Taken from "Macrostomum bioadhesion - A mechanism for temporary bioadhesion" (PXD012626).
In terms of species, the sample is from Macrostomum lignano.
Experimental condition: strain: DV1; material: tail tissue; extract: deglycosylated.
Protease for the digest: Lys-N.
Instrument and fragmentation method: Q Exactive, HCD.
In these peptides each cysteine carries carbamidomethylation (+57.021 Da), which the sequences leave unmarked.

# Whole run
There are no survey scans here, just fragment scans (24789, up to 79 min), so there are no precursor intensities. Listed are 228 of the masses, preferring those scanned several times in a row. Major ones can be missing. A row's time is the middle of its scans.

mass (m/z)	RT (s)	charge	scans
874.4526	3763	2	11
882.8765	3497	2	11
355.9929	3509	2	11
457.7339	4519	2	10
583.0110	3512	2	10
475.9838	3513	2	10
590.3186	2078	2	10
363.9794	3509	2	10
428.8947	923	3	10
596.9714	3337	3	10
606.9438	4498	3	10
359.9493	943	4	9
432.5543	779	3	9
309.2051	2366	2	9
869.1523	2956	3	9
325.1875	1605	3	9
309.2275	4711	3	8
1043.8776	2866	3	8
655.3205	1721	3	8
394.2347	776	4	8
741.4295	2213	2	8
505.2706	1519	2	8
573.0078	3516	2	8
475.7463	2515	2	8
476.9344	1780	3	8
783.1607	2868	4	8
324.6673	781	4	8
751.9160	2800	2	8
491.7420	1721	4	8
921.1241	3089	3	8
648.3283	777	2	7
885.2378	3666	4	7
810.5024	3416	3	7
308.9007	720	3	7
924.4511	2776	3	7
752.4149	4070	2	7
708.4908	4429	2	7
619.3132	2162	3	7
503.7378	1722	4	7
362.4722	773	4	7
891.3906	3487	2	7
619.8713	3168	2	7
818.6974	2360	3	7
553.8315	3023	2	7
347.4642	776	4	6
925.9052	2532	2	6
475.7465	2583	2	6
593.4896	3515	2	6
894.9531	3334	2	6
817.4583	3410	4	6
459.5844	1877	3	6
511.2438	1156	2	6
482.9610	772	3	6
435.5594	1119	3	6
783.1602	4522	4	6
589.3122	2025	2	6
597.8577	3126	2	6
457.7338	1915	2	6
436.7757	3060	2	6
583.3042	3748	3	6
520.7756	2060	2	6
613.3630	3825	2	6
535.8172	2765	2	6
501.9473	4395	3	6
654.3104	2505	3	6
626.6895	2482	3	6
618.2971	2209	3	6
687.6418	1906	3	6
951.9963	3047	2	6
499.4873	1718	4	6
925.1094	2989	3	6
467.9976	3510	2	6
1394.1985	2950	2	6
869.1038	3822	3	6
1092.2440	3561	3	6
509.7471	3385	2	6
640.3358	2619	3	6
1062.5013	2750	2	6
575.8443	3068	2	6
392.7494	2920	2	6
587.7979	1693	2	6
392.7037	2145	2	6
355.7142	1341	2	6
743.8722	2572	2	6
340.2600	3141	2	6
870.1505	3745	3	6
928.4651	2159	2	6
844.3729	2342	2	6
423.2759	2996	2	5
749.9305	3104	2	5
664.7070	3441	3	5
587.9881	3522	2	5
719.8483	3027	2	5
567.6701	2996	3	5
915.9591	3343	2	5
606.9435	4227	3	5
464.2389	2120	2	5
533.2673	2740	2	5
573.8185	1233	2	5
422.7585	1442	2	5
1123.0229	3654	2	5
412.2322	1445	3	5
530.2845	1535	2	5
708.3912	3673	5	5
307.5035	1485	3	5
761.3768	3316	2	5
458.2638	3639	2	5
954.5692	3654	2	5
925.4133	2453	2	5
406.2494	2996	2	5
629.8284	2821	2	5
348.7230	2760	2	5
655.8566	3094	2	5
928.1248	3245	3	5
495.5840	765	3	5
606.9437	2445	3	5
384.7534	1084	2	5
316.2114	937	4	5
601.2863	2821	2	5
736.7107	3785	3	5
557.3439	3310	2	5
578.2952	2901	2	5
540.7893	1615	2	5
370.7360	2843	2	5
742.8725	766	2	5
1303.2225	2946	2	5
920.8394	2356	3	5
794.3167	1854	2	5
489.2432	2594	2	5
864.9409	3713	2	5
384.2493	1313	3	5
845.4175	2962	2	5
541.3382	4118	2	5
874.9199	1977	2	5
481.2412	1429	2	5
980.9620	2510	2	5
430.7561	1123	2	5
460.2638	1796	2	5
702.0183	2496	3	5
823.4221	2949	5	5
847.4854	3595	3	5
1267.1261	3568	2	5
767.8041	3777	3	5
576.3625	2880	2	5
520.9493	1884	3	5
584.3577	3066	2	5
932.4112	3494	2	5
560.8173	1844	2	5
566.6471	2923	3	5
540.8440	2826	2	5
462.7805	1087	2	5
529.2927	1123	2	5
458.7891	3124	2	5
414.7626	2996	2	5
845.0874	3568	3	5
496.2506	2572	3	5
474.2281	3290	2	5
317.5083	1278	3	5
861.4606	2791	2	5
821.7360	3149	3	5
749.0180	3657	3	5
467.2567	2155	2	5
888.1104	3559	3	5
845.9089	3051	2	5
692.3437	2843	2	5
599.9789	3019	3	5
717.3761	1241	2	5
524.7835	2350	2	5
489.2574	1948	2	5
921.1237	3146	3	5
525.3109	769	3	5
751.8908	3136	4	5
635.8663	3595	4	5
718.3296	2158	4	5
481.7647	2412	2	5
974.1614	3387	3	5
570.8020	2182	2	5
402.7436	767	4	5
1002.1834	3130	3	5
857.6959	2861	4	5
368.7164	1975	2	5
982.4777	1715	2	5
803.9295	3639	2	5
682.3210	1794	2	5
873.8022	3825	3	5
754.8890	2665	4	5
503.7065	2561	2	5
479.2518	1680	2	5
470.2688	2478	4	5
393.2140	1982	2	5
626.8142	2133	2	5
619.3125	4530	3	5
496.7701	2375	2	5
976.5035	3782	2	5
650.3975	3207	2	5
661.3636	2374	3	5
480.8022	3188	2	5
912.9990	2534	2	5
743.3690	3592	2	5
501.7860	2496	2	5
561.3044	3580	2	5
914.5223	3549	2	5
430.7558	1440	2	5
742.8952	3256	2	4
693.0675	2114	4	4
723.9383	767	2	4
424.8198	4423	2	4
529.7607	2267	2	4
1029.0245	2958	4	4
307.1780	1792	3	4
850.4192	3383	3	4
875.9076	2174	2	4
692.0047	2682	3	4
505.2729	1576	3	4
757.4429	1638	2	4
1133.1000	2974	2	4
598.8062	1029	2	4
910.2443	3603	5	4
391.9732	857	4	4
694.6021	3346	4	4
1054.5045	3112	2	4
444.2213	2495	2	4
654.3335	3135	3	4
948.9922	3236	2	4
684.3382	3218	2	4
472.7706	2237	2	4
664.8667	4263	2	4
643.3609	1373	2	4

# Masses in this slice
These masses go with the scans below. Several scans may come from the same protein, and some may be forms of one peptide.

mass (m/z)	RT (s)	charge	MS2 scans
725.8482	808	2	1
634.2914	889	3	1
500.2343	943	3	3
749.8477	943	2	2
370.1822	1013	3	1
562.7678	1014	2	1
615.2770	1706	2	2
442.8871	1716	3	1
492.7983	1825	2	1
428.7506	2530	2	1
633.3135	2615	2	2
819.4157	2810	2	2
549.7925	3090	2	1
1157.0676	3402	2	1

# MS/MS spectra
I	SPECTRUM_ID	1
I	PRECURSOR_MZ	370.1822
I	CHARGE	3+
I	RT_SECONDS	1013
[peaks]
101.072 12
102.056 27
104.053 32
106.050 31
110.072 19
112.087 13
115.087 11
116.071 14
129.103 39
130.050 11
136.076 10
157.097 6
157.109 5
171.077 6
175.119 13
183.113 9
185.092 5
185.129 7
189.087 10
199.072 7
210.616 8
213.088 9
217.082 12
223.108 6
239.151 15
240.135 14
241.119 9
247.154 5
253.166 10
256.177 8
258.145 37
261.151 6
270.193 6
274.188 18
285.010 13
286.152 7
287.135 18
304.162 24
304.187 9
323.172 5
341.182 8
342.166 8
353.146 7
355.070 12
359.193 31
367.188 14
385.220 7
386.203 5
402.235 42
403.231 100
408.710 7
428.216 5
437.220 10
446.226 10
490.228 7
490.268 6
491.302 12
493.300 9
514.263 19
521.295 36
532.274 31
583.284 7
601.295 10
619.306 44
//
Candidate: KETMSEVRE [almost certain]
Protein: EF-hand domain-containing protein (A0A1I8HJC6)
Assigned peaks: 102.056 -> immonium E; 104.053 -> immonium M; 112.087 -> immonium R-NH3; 130.050 -> y1-H2O; 189.087 -> int(SE-CO); 199.072 -> int(SE-H2O); 217.082 -> int(SE); 240.135 -> b2-H2O; 241.119 -> b2-NH3; 256.177 -> int(VR); 258.145 -> b2; 286.152 -> y2-H2O; 287.135 -> y2-NH3; 304.162 -> y2; 341.182 -> b3-H2O; 342.166 -> b3-NH3; 359.193 -> b3; 385.220 -> y3-H2O; 386.203 -> y3-NH3; 403.231 -> y3; 514.263 -> y4-H2O; 532.274 -> y4; 601.295 -> y5-H2O; 619.306 -> y5

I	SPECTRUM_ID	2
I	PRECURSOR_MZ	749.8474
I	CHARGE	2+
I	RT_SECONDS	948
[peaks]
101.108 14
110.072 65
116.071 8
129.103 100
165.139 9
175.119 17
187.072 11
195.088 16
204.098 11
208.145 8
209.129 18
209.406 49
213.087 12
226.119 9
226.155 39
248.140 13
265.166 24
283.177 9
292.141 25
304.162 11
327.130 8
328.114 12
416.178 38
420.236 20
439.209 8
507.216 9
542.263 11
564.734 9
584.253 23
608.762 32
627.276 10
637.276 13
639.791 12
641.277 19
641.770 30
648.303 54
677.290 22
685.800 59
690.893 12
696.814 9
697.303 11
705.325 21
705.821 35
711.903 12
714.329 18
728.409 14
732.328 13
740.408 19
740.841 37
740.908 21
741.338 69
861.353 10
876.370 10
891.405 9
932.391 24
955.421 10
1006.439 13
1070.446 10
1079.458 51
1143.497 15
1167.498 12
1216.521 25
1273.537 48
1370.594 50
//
Candidate: KPGHFARECPDNA [almost certain]
Protein: Cellular nucleic acid-binding protein (A0A1I8I8S1)
Assigned peaks: 101.108 -> a1; 110.072 -> immonium H; 187.072 -> y2-NH3; 195.088 -> int(GH); 204.098 -> y2; 208.145 -> b2-H2O; 209.129 -> b2-NH3; 213.087 -> int(PD); 226.155 -> b2; 265.166 -> b3-H2O; 283.177 -> b3; 292.141 -> int(PGH); 327.130 -> int(PDN); 416.178 -> y4; 420.236 -> b4; 439.209 -> int(PGHF); 542.263 -> b9²⁺; 608.762 -> y10²⁺; 637.276 -> y11²⁺; 639.791 -> b11-NH3²⁺; 648.303 -> b11²⁺; 677.290 -> y12-NH3²⁺; 685.800 -> y12²⁺; 696.814 -> b12-NH3²⁺; 705.325 -> b12²⁺; 705.821 -> b12²⁺ iso1; 740.841 -> parent-H2O²⁺; 741.338 -> parent-NH3²⁺; 861.353 -> y7; 932.391 -> y8; 1079.458 -> y9; 1216.521 -> y10; 1273.537 -> y11; 1370.594 -> y12

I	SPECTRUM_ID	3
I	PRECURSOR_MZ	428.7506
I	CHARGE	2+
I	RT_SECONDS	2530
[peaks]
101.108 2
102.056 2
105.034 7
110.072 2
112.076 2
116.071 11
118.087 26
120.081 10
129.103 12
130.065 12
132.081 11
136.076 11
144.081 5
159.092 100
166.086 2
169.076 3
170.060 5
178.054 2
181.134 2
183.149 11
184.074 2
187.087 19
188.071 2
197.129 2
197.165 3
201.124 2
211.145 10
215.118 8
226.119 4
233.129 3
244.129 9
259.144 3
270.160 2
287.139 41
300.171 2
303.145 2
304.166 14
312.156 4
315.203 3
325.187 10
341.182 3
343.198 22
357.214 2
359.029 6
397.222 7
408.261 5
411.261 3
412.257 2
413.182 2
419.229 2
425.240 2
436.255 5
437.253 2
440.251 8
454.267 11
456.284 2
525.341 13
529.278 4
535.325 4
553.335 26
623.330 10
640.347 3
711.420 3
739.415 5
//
Candidate: KDVPIWV [almost certain]
Protein: EF-hand domain-containing protein (A0A1I8HJC6)
Assigned peaks: 101.108 -> a1; 118.087 -> y1; 159.092 -> immonium W; 183.149 -> int(PI-CO); 197.129 -> int(VP); 211.145 -> int(PI); 226.119 -> b2-H2O; 244.129 -> b2; 300.171 -> int(IW); 304.166 -> y2; 312.156 -> int(DVP); 315.203 -> a3; 325.187 -> b3-H2O; 343.198 -> b3; 397.222 -> int(PIW); 412.257 -> a4; 425.240 -> int(DVPI); 440.251 -> b4; 525.341 -> a5; 535.325 -> b5-H2O; 553.335 -> b5; 711.420 -> a6; 739.415 -> b6

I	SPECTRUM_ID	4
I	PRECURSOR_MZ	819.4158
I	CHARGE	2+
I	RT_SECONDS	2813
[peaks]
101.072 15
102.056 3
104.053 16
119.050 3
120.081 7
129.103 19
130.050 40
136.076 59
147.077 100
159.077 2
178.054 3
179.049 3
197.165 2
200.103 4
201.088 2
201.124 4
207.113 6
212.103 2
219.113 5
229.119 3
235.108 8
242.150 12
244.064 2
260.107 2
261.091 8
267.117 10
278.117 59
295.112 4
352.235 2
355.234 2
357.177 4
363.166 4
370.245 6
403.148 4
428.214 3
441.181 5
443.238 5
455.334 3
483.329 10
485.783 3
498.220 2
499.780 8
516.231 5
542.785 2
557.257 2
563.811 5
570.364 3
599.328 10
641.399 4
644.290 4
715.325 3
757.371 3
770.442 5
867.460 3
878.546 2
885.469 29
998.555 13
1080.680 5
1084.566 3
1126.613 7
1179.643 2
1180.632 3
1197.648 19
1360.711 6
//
Candidate: KLQISAEDLQAYMQ [almost certain]
Protein: EF-hand domain-containing protein (A0A1I8HJC6)
Assigned peaks: 101.072 -> immonium Q; 102.056 -> immonium E; 104.053 -> immonium M; 130.050 -> y1-NH3; 136.076 -> immonium Y; 147.077 -> y1; 159.077 -> int(SA); 200.103 -> int(QA); 201.088 -> int(AE); 201.124 -> int(IS); 207.113 -> int(AY-CO); 229.119 -> int(DL); 235.108 -> int(AY); 242.150 -> int(LQ); 260.107 -> y2-H2O; 261.091 -> y2-NH3; 267.117 -> int(YM-CO); 278.117 -> y2; 295.112 -> int(YM); 352.235 -> b3-H2O; 355.234 -> int(LQI); 357.177 -> int(DLQ); 363.166 -> int(QAY); 370.245 -> b3; 403.148 -> int(SAED); 428.214 -> int(DLQA); 441.181 -> y3; 443.238 -> b8²⁺; 455.334 -> a4; 483.329 -> b4; 499.780 -> b9²⁺; 563.811 -> b10²⁺; 570.364 -> b5; 599.328 -> b11²⁺; 641.399 -> b6; 770.442 -> b7; 867.460 -> b8-H2O; 885.469 -> b8; 998.555 -> b9; 1126.613 -> b10; 1179.643 -> b11-H2O; 1180.632 -> b11-NH3; 1197.648 -> b11; 1360.711 -> b12

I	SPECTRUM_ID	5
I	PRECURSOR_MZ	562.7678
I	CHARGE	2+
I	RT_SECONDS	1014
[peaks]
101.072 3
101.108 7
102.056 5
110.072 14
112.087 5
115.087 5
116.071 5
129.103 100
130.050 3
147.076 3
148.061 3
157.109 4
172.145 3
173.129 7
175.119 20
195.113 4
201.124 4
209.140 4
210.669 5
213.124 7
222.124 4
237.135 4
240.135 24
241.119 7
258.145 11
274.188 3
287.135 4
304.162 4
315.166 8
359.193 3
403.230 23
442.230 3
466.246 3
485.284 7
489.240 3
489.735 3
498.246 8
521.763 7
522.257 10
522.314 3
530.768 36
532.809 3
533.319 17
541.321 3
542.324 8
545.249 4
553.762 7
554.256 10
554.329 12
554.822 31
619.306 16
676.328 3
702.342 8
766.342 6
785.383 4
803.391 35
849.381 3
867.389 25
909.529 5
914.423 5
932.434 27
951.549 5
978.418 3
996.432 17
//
Against scan 1, the neutral mass is about 16.00 Da heavier. Shared peaks include scan 1's b2, b3, y2, y3 and y5.
Candidate: KETM[Oxidation]SEVRE [almost certain]
Protein: EF-hand domain-containing protein (A0A1I8HJC6)
Assigned peaks: 101.108 -> a1; 102.056 -> immonium E; 112.087 -> immonium R-NH3; 130.050 -> y1-H2O; 148.061 -> y1; 240.135 -> b2-H2O; 241.119 -> b2-NH3; 258.145 -> b2; 287.135 -> y2-NH3; 304.162 -> y2; 359.193 -> b3; 403.230 -> y3; 442.230 -> b4-CH4SO; 489.240 -> b8²⁺; 530.768 -> parent-CH4SO²⁺; 553.762 -> parent-H2O²⁺; 554.256 -> parent-NH3²⁺; 619.306 -> y5; 702.342 -> y6-CH4SO; 766.342 -> y6; 803.391 -> y7-CH4SO; 849.381 -> y7-H2O; 867.389 -> y7; 932.434 -> y8-CH4SO; 978.418 -> y8-H2O; 996.432 -> y8

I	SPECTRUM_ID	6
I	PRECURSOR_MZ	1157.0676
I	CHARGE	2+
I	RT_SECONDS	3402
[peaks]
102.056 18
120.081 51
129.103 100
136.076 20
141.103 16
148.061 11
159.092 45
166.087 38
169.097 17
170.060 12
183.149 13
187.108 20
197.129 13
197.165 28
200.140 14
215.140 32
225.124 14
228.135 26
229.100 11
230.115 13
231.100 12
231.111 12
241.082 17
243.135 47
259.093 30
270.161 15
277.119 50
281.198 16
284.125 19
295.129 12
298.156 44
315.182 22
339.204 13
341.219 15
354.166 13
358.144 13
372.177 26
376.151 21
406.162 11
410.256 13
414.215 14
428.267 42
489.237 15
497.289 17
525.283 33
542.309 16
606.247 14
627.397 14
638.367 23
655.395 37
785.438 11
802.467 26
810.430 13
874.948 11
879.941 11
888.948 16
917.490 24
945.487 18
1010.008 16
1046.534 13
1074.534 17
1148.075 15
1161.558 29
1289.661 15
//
Candidate: KWLNLFDEDKSGTIELEEF [almost certain]
Protein: EF-hand domain-containing protein (A0A1I8HJC6)
Assigned peaks: 102.056 -> immonium E; 120.081 -> immonium F; 159.092 -> immonium W; 166.087 -> y1; 197.129 -> int(TI-H2O); 200.140 -> int(LN-CO); 215.140 -> int(TI); 225.124 -> int(IE-H2O); 228.135 -> int(LN); 231.100 -> int(EE-CO); 241.082 -> int(EE-H2O); 243.135 -> int(IE); 259.093 -> int(EE); 277.119 -> y2-H2O; 295.129 -> y2; 298.156 -> b2-NH3; 315.182 -> b2; 341.219 -> int(LNL); 354.166 -> int(ELE-H2O); 372.177 -> int(ELE); 406.162 -> y3-H2O; 410.256 -> b3-H2O; 414.215 -> int(WLN); 428.267 -> b3; 525.283 -> b4-NH3; 542.309 -> b4; 627.397 -> a5; 638.367 -> b5-NH3; 655.395 -> b5; 785.438 -> b6-NH3; 802.467 -> b6; 879.941 -> b15-H2O²⁺; 888.948 -> b15²⁺; 917.490 -> b7; 945.487 -> b16²⁺; 1010.008 -> b17²⁺; 1046.534 -> b8; 1074.534 -> b18²⁺; 1148.075 -> parent-H2O²⁺; 1161.558 -> b9; 1289.661 -> b10

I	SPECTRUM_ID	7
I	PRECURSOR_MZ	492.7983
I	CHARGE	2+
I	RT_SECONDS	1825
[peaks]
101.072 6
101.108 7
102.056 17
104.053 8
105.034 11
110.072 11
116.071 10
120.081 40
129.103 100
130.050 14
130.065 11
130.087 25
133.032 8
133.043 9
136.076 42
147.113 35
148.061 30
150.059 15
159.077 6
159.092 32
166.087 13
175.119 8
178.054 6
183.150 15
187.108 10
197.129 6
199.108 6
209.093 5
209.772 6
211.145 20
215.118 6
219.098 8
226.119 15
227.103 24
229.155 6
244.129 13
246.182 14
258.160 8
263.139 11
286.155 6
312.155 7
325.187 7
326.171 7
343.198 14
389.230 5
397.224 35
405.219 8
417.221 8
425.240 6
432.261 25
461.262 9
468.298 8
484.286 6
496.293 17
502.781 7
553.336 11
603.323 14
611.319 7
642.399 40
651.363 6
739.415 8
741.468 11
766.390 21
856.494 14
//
Relative to scan 3, the neutral mass is about 128.10 Da heavier. The peaks in common include that scan's b2, b3, b5 and b6. Moved by the same mass: that scan's y1 to 246.182 (y2 here), y2 to 432.261 (y3 here).
Candidate: KDVPIWVK [almost certain]
Protein: EF-hand domain-containing protein (A0A1I8HJC6)
Assigned peaks: 101.108 -> a1; 129.103 -> y1-H2O; 130.087 -> y1-NH3; 147.113 -> y1; 159.092 -> immonium W; 226.119 -> b2-H2O; 227.103 -> b2-NH3; 229.155 -> y2-NH3; 244.129 -> b2; 246.182 -> y2; 312.155 -> int(DVP); 325.187 -> b3-H2O; 326.171 -> b3-NH3; 343.198 -> b3; 397.224 -> int(PIW); 425.240 -> int(DVPI); 432.261 -> y3; 484.286 -> parent-NH3²⁺; 496.293 -> int(VPIW); 553.336 -> b5; 642.399 -> y5; 739.415 -> b6; 741.468 -> y6; 856.494 -> y7

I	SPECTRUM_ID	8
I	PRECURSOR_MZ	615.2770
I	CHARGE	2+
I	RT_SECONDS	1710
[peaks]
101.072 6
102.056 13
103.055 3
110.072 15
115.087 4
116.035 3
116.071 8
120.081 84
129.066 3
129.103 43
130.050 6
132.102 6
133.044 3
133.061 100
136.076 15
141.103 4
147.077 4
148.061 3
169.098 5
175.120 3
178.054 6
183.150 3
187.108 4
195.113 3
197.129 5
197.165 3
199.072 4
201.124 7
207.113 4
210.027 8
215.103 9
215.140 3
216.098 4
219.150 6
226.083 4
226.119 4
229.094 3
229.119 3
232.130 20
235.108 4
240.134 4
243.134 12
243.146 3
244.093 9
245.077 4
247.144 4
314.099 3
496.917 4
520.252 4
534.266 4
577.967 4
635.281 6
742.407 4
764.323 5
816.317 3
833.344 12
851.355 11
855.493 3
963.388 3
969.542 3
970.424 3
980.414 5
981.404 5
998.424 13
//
Candidate: KNNYDESFVN [almost certain]
Protein: EF-hand domain-containing protein (A0A1I8HJC6)
Assigned peaks: 102.056 -> immonium E; 116.035 -> y1-NH3; 120.081 -> immonium F; 133.061 -> y1; 136.076 -> immonium Y; 207.113 -> int(SF-CO); 215.103 -> y2-NH3; 219.150 -> int(FV-CO); 226.119 -> b2-NH3; 229.094 -> int(NN); 232.130 -> y2; 235.108 -> int(SF); 243.146 -> b2; 245.077 -> int(DE); 247.144 -> int(FV); 520.252 -> b4; 635.281 -> b5; 764.323 -> b6; 833.344 -> b7-H2O; 851.355 -> b7; 970.424 -> a8; 980.414 -> b8-H2O; 981.404 -> b8-NH3; 998.424 -> b8

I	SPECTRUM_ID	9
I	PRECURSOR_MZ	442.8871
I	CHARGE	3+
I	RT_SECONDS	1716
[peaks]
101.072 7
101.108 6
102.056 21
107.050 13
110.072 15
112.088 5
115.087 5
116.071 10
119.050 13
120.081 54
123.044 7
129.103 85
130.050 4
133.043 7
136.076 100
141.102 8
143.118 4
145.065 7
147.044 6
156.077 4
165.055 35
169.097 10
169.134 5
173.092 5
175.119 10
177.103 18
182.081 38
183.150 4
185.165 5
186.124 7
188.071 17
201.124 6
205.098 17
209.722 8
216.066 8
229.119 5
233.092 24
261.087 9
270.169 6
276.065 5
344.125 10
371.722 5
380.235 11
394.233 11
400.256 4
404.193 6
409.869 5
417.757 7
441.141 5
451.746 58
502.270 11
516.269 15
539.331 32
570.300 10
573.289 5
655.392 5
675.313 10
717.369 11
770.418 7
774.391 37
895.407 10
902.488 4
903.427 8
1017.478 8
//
Candidate: KGFGLRGADENY [highly likely]
Protein: Fibrinogen C-terminal domain-containing protein (BOX15_Mlig014133g1, A0A267GRT9)
Assigned peaks: 101.108 -> a1; 102.056 -> immonium E; 112.088 -> immonium R-NH3; 120.081 -> immonium F; 136.076 -> immonium Y; 169.097 -> b2-NH3; 182.081 -> y1; 186.124 -> b2; 394.233 -> b8²⁺; 451.746 -> b9²⁺; 516.269 -> b10²⁺; 573.289 -> b11²⁺; 902.488 -> b9

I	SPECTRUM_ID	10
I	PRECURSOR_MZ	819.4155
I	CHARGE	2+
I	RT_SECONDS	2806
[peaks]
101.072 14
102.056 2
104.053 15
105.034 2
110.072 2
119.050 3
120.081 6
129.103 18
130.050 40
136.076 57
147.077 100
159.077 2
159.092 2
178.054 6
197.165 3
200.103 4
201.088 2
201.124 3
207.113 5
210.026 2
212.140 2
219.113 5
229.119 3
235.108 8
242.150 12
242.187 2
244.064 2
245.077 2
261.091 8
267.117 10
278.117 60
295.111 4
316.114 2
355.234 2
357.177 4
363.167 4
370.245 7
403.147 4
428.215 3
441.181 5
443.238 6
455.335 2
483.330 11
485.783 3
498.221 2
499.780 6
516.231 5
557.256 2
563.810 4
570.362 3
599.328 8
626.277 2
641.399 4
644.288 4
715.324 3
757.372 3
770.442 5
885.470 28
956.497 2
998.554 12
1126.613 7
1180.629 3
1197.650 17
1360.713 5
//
The same precursor as scan 4 and at about the same time. Shared peaks include scan 4's b10, b10²⁺, b11, b11²⁺, b12, y1, y2 and y3.
Candidate: KLQISAEDLQAYMQ [almost certain]
Protein: EF-hand domain-containing protein (A0A1I8HJC6)
Assigned peaks: 101.072 -> immonium Q; 102.056 -> immonium E; 104.053 -> immonium M; 130.050 -> y1-NH3; 136.076 -> immonium Y; 147.077 -> y1; 159.077 -> int(SA); 200.103 -> int(QA); 201.088 -> int(AE); 201.124 -> int(IS); 207.113 -> int(AY-CO); 229.119 -> int(DL); 235.108 -> int(AY); 242.150 -> int(LQ); 242.187 -> b2; 245.077 -> int(ED); 261.091 -> y2-NH3; 267.117 -> int(YM-CO); 278.117 -> y2; 295.111 -> int(YM); 316.114 -> int(AED); 355.234 -> int(LQI); 357.177 -> int(DLQ); 363.167 -> int(QAY); 370.245 -> b3; 403.147 -> int(SAED); 428.215 -> int(DLQA); 441.181 -> y3; 443.238 -> b8²⁺; 455.335 -> a4; 483.330 -> b4; 499.780 -> b9²⁺; 563.810 -> b10²⁺; 570.362 -> b5; 599.328 -> b11²⁺; 641.399 -> b6; 770.442 -> b7; 885.470 -> b8; 998.554 -> b9; 1126.613 -> b10; 1180.629 -> b11-NH3; 1197.650 -> b11; 1360.713 -> b12

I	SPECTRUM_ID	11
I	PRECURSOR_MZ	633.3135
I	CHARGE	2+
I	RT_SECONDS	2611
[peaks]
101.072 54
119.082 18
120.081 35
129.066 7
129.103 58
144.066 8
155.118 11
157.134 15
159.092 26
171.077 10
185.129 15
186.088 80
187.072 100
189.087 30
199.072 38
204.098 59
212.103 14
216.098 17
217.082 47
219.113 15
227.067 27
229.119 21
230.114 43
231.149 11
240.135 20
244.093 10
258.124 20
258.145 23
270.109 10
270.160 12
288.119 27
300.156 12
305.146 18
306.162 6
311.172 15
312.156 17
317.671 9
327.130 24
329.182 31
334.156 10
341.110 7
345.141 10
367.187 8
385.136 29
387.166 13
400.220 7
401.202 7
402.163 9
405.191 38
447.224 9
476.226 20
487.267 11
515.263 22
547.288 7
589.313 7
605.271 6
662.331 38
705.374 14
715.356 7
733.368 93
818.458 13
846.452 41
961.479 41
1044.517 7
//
Candidate: KEAWFAIDTQG [almost certain]
Protein: EF-hand domain-containing protein (A0A1I8HJC6)
Assigned peaks: 101.072 -> immonium Q; 120.081 -> immonium F; 157.134 -> int(AI-CO); 159.092 -> immonium W; 185.129 -> int(AI); 186.088 -> y2-H2O; 187.072 -> y2-NH3; 189.087 -> int(DT-CO); 199.072 -> int(DT-H2O); 204.098 -> y2; 212.103 -> int(TQ-H2O); 217.082 -> int(DT); 219.113 -> int(FA); 229.119 -> int(ID); 230.114 -> int(TQ); 240.135 -> b2-H2O; 258.124 -> int(AW); 258.145 -> b2; 288.119 -> y3-NH3; 300.156 -> int(AID); 305.146 -> y3; 306.162 -> int(WF-CO); 311.172 -> b3-H2O; 312.156 -> b3-NH3; 327.130 -> int(DTQ-H2O); 329.182 -> b3; 334.156 -> int(WF); 345.141 -> int(DTQ); 367.187 -> b6²⁺; 387.166 -> int(EAW); 401.202 -> int(AIDT); 402.163 -> y4-H2O; 405.191 -> int(AWF); 447.224 -> int(FAID); 487.267 -> a4; 515.263 -> b4; 662.331 -> b5; 705.374 -> a6; 715.356 -> b6-H2O; 733.368 -> b6; 818.458 -> a7; 846.452 -> b7; 961.479 -> b8; 1044.517 -> b9-H2O

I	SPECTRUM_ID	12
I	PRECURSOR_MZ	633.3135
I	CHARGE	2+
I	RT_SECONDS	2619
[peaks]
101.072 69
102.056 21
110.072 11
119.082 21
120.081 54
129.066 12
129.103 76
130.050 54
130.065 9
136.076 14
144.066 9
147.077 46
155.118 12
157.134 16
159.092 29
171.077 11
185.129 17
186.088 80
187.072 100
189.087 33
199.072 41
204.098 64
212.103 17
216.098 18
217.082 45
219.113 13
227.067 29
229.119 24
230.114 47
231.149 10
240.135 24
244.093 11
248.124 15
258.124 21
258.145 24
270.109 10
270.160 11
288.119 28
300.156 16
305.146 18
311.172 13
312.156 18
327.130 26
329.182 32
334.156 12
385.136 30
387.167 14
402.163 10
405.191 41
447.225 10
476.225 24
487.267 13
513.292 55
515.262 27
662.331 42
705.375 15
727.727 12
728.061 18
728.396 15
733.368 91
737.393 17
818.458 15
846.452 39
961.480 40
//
Same precursor as scan 11 and at about the same time. The peaks in common include scan 11's b3, b4, b5, b6, b7, b8, y2 and y3.
Candidate: KEAWFAIDTQG [almost certain]
Protein: EF-hand domain-containing protein (A0A1I8HJC6)
Assigned peaks: 101.072 -> immonium Q; 102.056 -> immonium E; 120.081 -> immonium F; 159.092 -> immonium W; 186.088 -> y2-H2O; 187.072 -> y2-NH3; 204.098 -> y2; 240.135 -> b2-H2O; 258.145 -> b2; 288.119 -> y3-NH3; 300.156 -> int(AID); 305.146 -> y3; 311.172 -> b3-H2O; 312.156 -> b3-NH3; 329.182 -> b3; 387.167 -> int(EAW); 402.163 -> y4-H2O; 405.191 -> int(AWF); 447.225 -> int(FAID); 487.267 -> a4; 515.262 -> b4; 662.331 -> b5; 705.375 -> a6; 733.368 -> b6; 818.458 -> a7; 846.452 -> b7; 961.480 -> b8

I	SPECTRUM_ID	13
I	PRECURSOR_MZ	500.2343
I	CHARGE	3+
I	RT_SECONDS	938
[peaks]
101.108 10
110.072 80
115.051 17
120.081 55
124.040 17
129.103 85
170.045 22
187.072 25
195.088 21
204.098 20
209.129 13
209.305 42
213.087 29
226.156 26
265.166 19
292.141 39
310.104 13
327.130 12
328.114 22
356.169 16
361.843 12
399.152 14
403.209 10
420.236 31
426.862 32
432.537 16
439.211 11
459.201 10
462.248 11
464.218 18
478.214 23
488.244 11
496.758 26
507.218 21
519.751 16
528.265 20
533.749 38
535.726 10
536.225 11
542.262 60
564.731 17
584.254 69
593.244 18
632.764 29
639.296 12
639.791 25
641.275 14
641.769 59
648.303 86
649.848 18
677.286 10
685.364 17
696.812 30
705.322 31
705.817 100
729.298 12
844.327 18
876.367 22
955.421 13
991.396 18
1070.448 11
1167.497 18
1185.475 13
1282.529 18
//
The same neutral mass as scan 2, at another charge and at about the same time. Shared peaks include scan 2's b2, b4, b9²⁺, b11²⁺, b12²⁺ and y2.
Candidate: KPGHFARECPDNA [almost certain]
Protein: Cellular nucleic acid-binding protein (A0A1I8I8S1)
Assigned peaks: 101.108 -> a1; 110.072 -> immonium H; 120.081 -> immonium F; 187.072 -> y2-NH3; 204.098 -> y2; 209.129 -> b2-NH3; 226.156 -> b2; 265.166 -> b3-H2O; 292.141 -> int(PGH); 327.130 -> int(PDN); 399.152 -> y4-NH3; 403.209 -> b4-NH3; 420.236 -> b4; 439.211 -> int(PGHF); 462.248 -> b8²⁺; 533.749 -> b9-NH3²⁺; 542.262 -> b9²⁺; 639.296 -> b11-H2O²⁺; 639.791 -> b11-NH3²⁺; 648.303 -> b11²⁺; 677.286 -> y12-NH3²⁺; 696.812 -> b12-NH3²⁺; 705.322 -> b12²⁺; 844.327 -> y7-NH3

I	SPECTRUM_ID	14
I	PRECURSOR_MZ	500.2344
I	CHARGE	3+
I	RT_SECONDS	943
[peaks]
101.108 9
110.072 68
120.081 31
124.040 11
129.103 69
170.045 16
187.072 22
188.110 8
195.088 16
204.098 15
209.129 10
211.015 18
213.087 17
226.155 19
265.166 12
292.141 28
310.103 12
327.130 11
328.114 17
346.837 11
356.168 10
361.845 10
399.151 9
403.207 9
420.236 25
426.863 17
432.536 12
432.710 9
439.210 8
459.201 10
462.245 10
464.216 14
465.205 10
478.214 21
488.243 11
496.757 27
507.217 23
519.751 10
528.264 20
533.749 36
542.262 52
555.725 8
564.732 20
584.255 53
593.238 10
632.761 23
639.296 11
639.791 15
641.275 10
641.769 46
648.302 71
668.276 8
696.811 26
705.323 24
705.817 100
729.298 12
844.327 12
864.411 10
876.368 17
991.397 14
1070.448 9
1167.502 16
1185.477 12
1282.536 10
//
Same precursor as scan 13 and at about the same time. Recurring here: scan 13's b2, b4, b8²⁺, b9²⁺, b11²⁺, b12²⁺ and y2.
Candidate: KPGHFARECPDNA [almost certain]
Protein: Cellular nucleic acid-binding protein (A0A1I8I8S1)
Assigned peaks: 101.108 -> a1; 110.072 -> immonium H; 120.081 -> immonium F; 187.072 -> y2-NH3; 204.098 -> y2; 209.129 -> b2-NH3; 226.155 -> b2; 265.166 -> b3-H2O; 292.141 -> int(PGH); 327.130 -> int(PDN); 399.151 -> y4-NH3; 403.207 -> b4-NH3; 420.236 -> b4; 439.210 -> int(PGHF); 462.245 -> b8²⁺; 533.749 -> b9-NH3²⁺; 542.262 -> b9²⁺; 639.296 -> b11-H2O²⁺; 639.791 -> b11-NH3²⁺; 648.302 -> b11²⁺; 696.811 -> b12-NH3²⁺; 705.323 -> b12²⁺; 844.327 -> y7-NH3

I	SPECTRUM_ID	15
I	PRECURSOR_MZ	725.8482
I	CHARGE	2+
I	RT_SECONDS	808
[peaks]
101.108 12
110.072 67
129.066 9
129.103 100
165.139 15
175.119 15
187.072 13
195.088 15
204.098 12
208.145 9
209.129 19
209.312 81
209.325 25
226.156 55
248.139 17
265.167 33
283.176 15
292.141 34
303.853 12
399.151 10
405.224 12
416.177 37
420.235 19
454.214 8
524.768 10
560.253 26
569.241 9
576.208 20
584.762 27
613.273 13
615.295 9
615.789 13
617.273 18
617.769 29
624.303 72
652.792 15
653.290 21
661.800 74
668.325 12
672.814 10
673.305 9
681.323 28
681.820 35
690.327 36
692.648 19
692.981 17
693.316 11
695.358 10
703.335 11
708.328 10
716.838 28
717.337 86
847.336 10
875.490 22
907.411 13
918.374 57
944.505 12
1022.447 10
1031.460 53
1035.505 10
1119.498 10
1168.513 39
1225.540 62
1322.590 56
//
Candidate: KPGHIARDCPDNA [almost certain]
Protein: a variant or close relative of Cellular nucleic acid-binding protein (A0A1I8I8S1)
Assigned peaks: 101.108 -> a1; 110.072 -> immonium H; 187.072 -> y2-NH3; 195.088 -> int(GH); 204.098 -> y2; 208.145 -> b2-H2O; 209.129 -> b2-NH3; 226.156 -> b2; 265.167 -> b3-H2O; 283.176 -> b3; 292.141 -> int(PGH); 399.151 -> y4-NH3; 405.224 -> int(PGHI); 416.177 -> y4; 420.235 -> b4; 576.208 -> y5; 584.762 -> y10²⁺; 613.273 -> y11²⁺; 615.295 -> b11-H2O²⁺; 615.789 -> b11-NH3²⁺; 624.303 -> b11²⁺; 652.792 -> y12-H2O²⁺; 653.290 -> y12-NH3²⁺; 661.800 -> y12²⁺; 672.814 -> b12-NH3²⁺; 681.323 -> b12²⁺; 681.820 -> b12²⁺ iso1; 716.838 -> parent-H2O²⁺; 717.337 -> parent-NH3²⁺; 847.336 -> y7; 875.490 -> b8; 918.374 -> y8; 1031.460 -> y9; 1168.513 -> y10; 1225.540 -> y11; 1322.590 -> y12

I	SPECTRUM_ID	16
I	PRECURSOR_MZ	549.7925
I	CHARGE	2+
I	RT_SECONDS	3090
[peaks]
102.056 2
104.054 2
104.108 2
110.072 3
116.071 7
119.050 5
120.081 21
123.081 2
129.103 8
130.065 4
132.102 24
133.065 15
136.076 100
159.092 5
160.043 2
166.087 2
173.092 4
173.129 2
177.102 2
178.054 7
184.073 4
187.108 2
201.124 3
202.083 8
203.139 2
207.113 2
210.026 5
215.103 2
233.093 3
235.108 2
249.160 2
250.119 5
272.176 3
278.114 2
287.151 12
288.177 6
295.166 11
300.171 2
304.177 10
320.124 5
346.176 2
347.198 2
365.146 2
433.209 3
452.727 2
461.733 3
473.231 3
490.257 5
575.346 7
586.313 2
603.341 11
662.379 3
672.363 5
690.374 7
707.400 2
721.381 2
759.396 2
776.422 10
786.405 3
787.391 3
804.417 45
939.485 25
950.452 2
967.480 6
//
Candidate: FRWLSNYI [almost certain]
Protein: small monomeric GTPase (A0A1I8G4X2)
Assigned peaks: 120.081 -> immonium F; 132.102 -> y1; 136.076 -> immonium Y; 159.092 -> immonium W; 173.129 -> int(LS-CO); 184.073 -> int(SN-H2O); 201.124 -> int(LS); 202.083 -> int(SN); 250.119 -> int(NY-CO); 272.176 -> int(WL-CO); 278.114 -> int(NY); 287.151 -> b2-NH3; 295.166 -> y2; 300.171 -> int(WL); 304.177 -> b2; 365.146 -> int(SNY); 473.231 -> b3-NH3; 490.257 -> b3; 575.346 -> a4; 586.313 -> b4-NH3; 603.341 -> b4; 662.379 -> a5; 672.363 -> b5-H2O; 690.374 -> b5; 776.422 -> a6; 786.405 -> b6-H2O; 787.391 -> b6-NH3; 804.417 -> b6; 939.485 -> a7; 950.452 -> b7-NH3; 967.480 -> b7

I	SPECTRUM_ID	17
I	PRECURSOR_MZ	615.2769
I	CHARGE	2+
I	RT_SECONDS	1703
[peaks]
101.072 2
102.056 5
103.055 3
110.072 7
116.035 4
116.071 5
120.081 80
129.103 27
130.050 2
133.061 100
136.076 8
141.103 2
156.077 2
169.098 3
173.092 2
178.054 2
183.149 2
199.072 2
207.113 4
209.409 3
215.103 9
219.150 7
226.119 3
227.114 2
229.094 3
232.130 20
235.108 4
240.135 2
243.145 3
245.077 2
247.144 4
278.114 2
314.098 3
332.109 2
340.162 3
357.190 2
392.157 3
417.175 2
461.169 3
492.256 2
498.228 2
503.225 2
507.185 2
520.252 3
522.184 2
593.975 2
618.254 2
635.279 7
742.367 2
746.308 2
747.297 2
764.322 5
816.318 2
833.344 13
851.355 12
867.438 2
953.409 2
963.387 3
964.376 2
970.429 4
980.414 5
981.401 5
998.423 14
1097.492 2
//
The same precursor as scan 8 and at about the same time. The peaks in common include that scan's b2, b4, b5, b6, b7, b8, y1 and y2.
Candidate: KNNYDESFVN [almost certain]
Protein: EF-hand domain-containing protein (A0A1I8HJC6)
Assigned peaks: 102.056 -> immonium E; 116.035 -> y1-NH3; 120.081 -> immonium F; 133.061 -> y1; 136.076 -> immonium Y; 207.113 -> int(SF-CO); 215.103 -> y2-NH3; 219.150 -> int(FV-CO); 226.119 -> b2-NH3; 229.094 -> int(NN); 232.130 -> y2; 235.108 -> int(SF); 243.145 -> b2; 245.077 -> int(DE); 247.144 -> int(FV); 278.114 -> int(NY); 314.098 -> int(DES-H2O); 332.109 -> int(DES); 340.162 -> b3-NH3; 357.190 -> b3; 392.157 -> int(NNY); 417.175 -> b7-H2O²⁺; 492.256 -> a4; 503.225 -> b4-NH3; 507.185 -> int(NNYD); 520.252 -> b4; 522.184 -> int(NYDE); 618.254 -> b5-NH3; 635.279 -> b5; 746.308 -> b6-H2O; 747.297 -> b6-NH3; 764.322 -> b6; 833.344 -> b7-H2O; 851.355 -> b7; 970.429 -> a8; 980.414 -> b8-H2O; 981.401 -> b8-NH3; 998.423 -> b8; 1097.492 -> b9

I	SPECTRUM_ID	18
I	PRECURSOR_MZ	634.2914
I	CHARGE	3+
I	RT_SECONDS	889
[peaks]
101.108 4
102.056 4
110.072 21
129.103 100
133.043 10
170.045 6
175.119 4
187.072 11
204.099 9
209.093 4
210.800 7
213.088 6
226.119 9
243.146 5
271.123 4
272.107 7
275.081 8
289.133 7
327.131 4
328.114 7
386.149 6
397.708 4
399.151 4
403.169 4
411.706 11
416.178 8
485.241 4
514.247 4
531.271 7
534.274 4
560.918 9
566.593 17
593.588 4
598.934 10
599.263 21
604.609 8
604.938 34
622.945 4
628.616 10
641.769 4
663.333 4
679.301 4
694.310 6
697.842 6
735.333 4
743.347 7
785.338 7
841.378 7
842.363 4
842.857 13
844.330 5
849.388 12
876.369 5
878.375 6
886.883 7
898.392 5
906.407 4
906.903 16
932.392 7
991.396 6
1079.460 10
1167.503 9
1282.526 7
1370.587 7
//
Relative to scan 14, the neutral mass is about 402.17 Da heavier. Recurring here: that scan's y2. Shifted by that mass, divided by the ion's charge: scan 14's b8²⁺ to 663.333 (b11²⁺ here), b9²⁺ to 743.347 (b12²⁺ here), b11²⁺ to 849.388 (b14²⁺ here), b12²⁺ to 906.407 (b15²⁺ here).
Candidate: KCNKPGHFARECPDNA [almost certain]
Protein: Cellular nucleic acid-binding protein (A0A1I8I8S1)
Assigned peaks: 101.108 -> a1; 102.056 -> immonium E; 110.072 -> immonium H; 133.043 -> immonium C(cam); 187.072 -> y2-NH3; 204.099 -> y2; 271.123 -> b2-H2O; 272.107 -> b2-NH3; 289.133 -> b2; 327.131 -> int(PDN); 386.149 -> b3-NH3; 399.151 -> y4-NH3; 411.706 -> b7²⁺; 416.178 -> y4; 485.241 -> b8²⁺; 514.247 -> b4-NH3; 531.271 -> b4; 628.616 -> parent-NH3³⁺; 663.333 -> b11²⁺; 743.347 -> b12²⁺; 844.330 -> y7-NH3; 849.388 -> b14²⁺; 878.375 -> y15-NH3²⁺; 886.883 -> y15²⁺; 906.407 -> b15²⁺; 932.392 -> y8; 1079.460 -> y9; 1370.587 -> y12

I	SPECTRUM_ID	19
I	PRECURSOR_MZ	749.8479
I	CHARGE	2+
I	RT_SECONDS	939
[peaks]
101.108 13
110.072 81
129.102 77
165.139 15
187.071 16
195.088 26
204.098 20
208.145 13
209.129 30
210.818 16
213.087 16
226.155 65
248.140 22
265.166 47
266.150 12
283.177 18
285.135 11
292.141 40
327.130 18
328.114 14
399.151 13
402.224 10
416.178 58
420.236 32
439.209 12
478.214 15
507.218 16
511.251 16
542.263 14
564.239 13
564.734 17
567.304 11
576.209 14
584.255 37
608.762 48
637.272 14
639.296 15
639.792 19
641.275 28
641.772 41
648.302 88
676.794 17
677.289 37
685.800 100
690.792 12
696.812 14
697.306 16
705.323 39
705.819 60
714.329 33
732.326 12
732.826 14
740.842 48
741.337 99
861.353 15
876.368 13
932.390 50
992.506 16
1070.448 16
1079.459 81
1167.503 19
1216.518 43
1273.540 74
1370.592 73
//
The same neutral mass as scan 14, at another charge and at about the same time. The peaks in common include that scan's b2, b4, b9²⁺, b11²⁺, b12²⁺ and y2.
Candidate: KPGHFARECPDNA [almost certain]
Protein: Cellular nucleic acid-binding protein (A0A1I8I8S1)
Assigned peaks: 101.108 -> a1; 110.072 -> immonium H; 187.071 -> y2-NH3; 195.088 -> int(GH); 204.098 -> y2; 208.145 -> b2-H2O; 209.129 -> b2-NH3; 213.087 -> int(PD); 226.155 -> b2; 265.166 -> b3-H2O; 266.150 -> b3-NH3; 283.177 -> b3; 285.135 -> int(HF); 292.141 -> int(PGH); 327.130 -> int(PDN); 399.151 -> y4-NH3; 402.224 -> b4-H2O; 416.178 -> y4; 420.236 -> b4; 439.209 -> int(PGHF); 542.263 -> b9²⁺; 567.304 -> b5; 576.209 -> y5; 608.762 -> y10²⁺; 637.272 -> y11²⁺; 639.296 -> b11-H2O²⁺; 639.792 -> b11-NH3²⁺; 648.302 -> b11²⁺; 676.794 -> y12-H2O²⁺; 677.289 -> y12-NH3²⁺; 685.800 -> y12²⁺; 696.812 -> b12-NH3²⁺; 705.323 -> b12²⁺; 705.819 -> b12²⁺ iso1; 740.842 -> parent-H2O²⁺; 741.337 -> parent-NH3²⁺; 861.353 -> y7; 932.390 -> y8; 1079.459 -> y9; 1216.518 -> y10; 1273.540 -> y11; 1370.592 -> y12

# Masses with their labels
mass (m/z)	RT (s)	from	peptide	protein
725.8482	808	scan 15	KPGHIARDCPDNA	a variant or close relative of Cellular nucleic acid-binding protein (A0A1I8I8S1)
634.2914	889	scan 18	KCNKPGHFARECPDNA	Cellular nucleic acid-binding protein (A0A1I8I8S1)
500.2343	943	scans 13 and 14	KPGHFARECPDNA	Cellular nucleic acid-binding protein (A0A1I8I8S1)
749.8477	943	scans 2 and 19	KPGHFARECPDNA	Cellular nucleic acid-binding protein (A0A1I8I8S1)
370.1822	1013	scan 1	KETMSEVRE	EF-hand domain-containing protein (A0A1I8HJC6)
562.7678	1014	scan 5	KETM[Oxidation]SEVRE	EF-hand domain-containing protein (A0A1I8HJC6)
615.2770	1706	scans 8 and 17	KNNYDESFVN	EF-hand domain-containing protein (A0A1I8HJC6)
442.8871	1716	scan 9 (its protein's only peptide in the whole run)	KGFGLRGADENY	Fibrinogen C-terminal domain-containing protein (A0A267GRT9) (rests on one peptide)
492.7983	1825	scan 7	KDVPIWVK	EF-hand domain-containing protein (A0A1I8HJC6)
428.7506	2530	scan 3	KDVPIWV	EF-hand domain-containing protein (A0A1I8HJC6)
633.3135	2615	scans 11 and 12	KEAWFAIDTQG	EF-hand domain-containing protein (A0A1I8HJC6)
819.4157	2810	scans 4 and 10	KLQISAEDLQAYMQ	EF-hand domain-containing protein (A0A1I8HJC6)
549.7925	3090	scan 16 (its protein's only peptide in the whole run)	FRWLSNYI	small monomeric GTPase (A0A1I8G4X2) (rests on one peptide)
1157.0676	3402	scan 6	KWLNLFDEDKSGTIELEEF	EF-hand domain-containing protein (A0A1I8HJC6)

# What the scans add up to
- Scans 1, 3, 4, 5, 6, 7, 8, 10, 11, 12 and 17: 7 peptides of EF-hand domain-containing protein (A0A1I8HJC6). These scans cover residues 5-58, 67-75 and 116-123 of its 172 residues.
- Scans 2, 13, 14, 15, 18 and 19: 3 peptides of Cellular nucleic acid-binding protein (A0A1I8I8S1) or of its close relatives.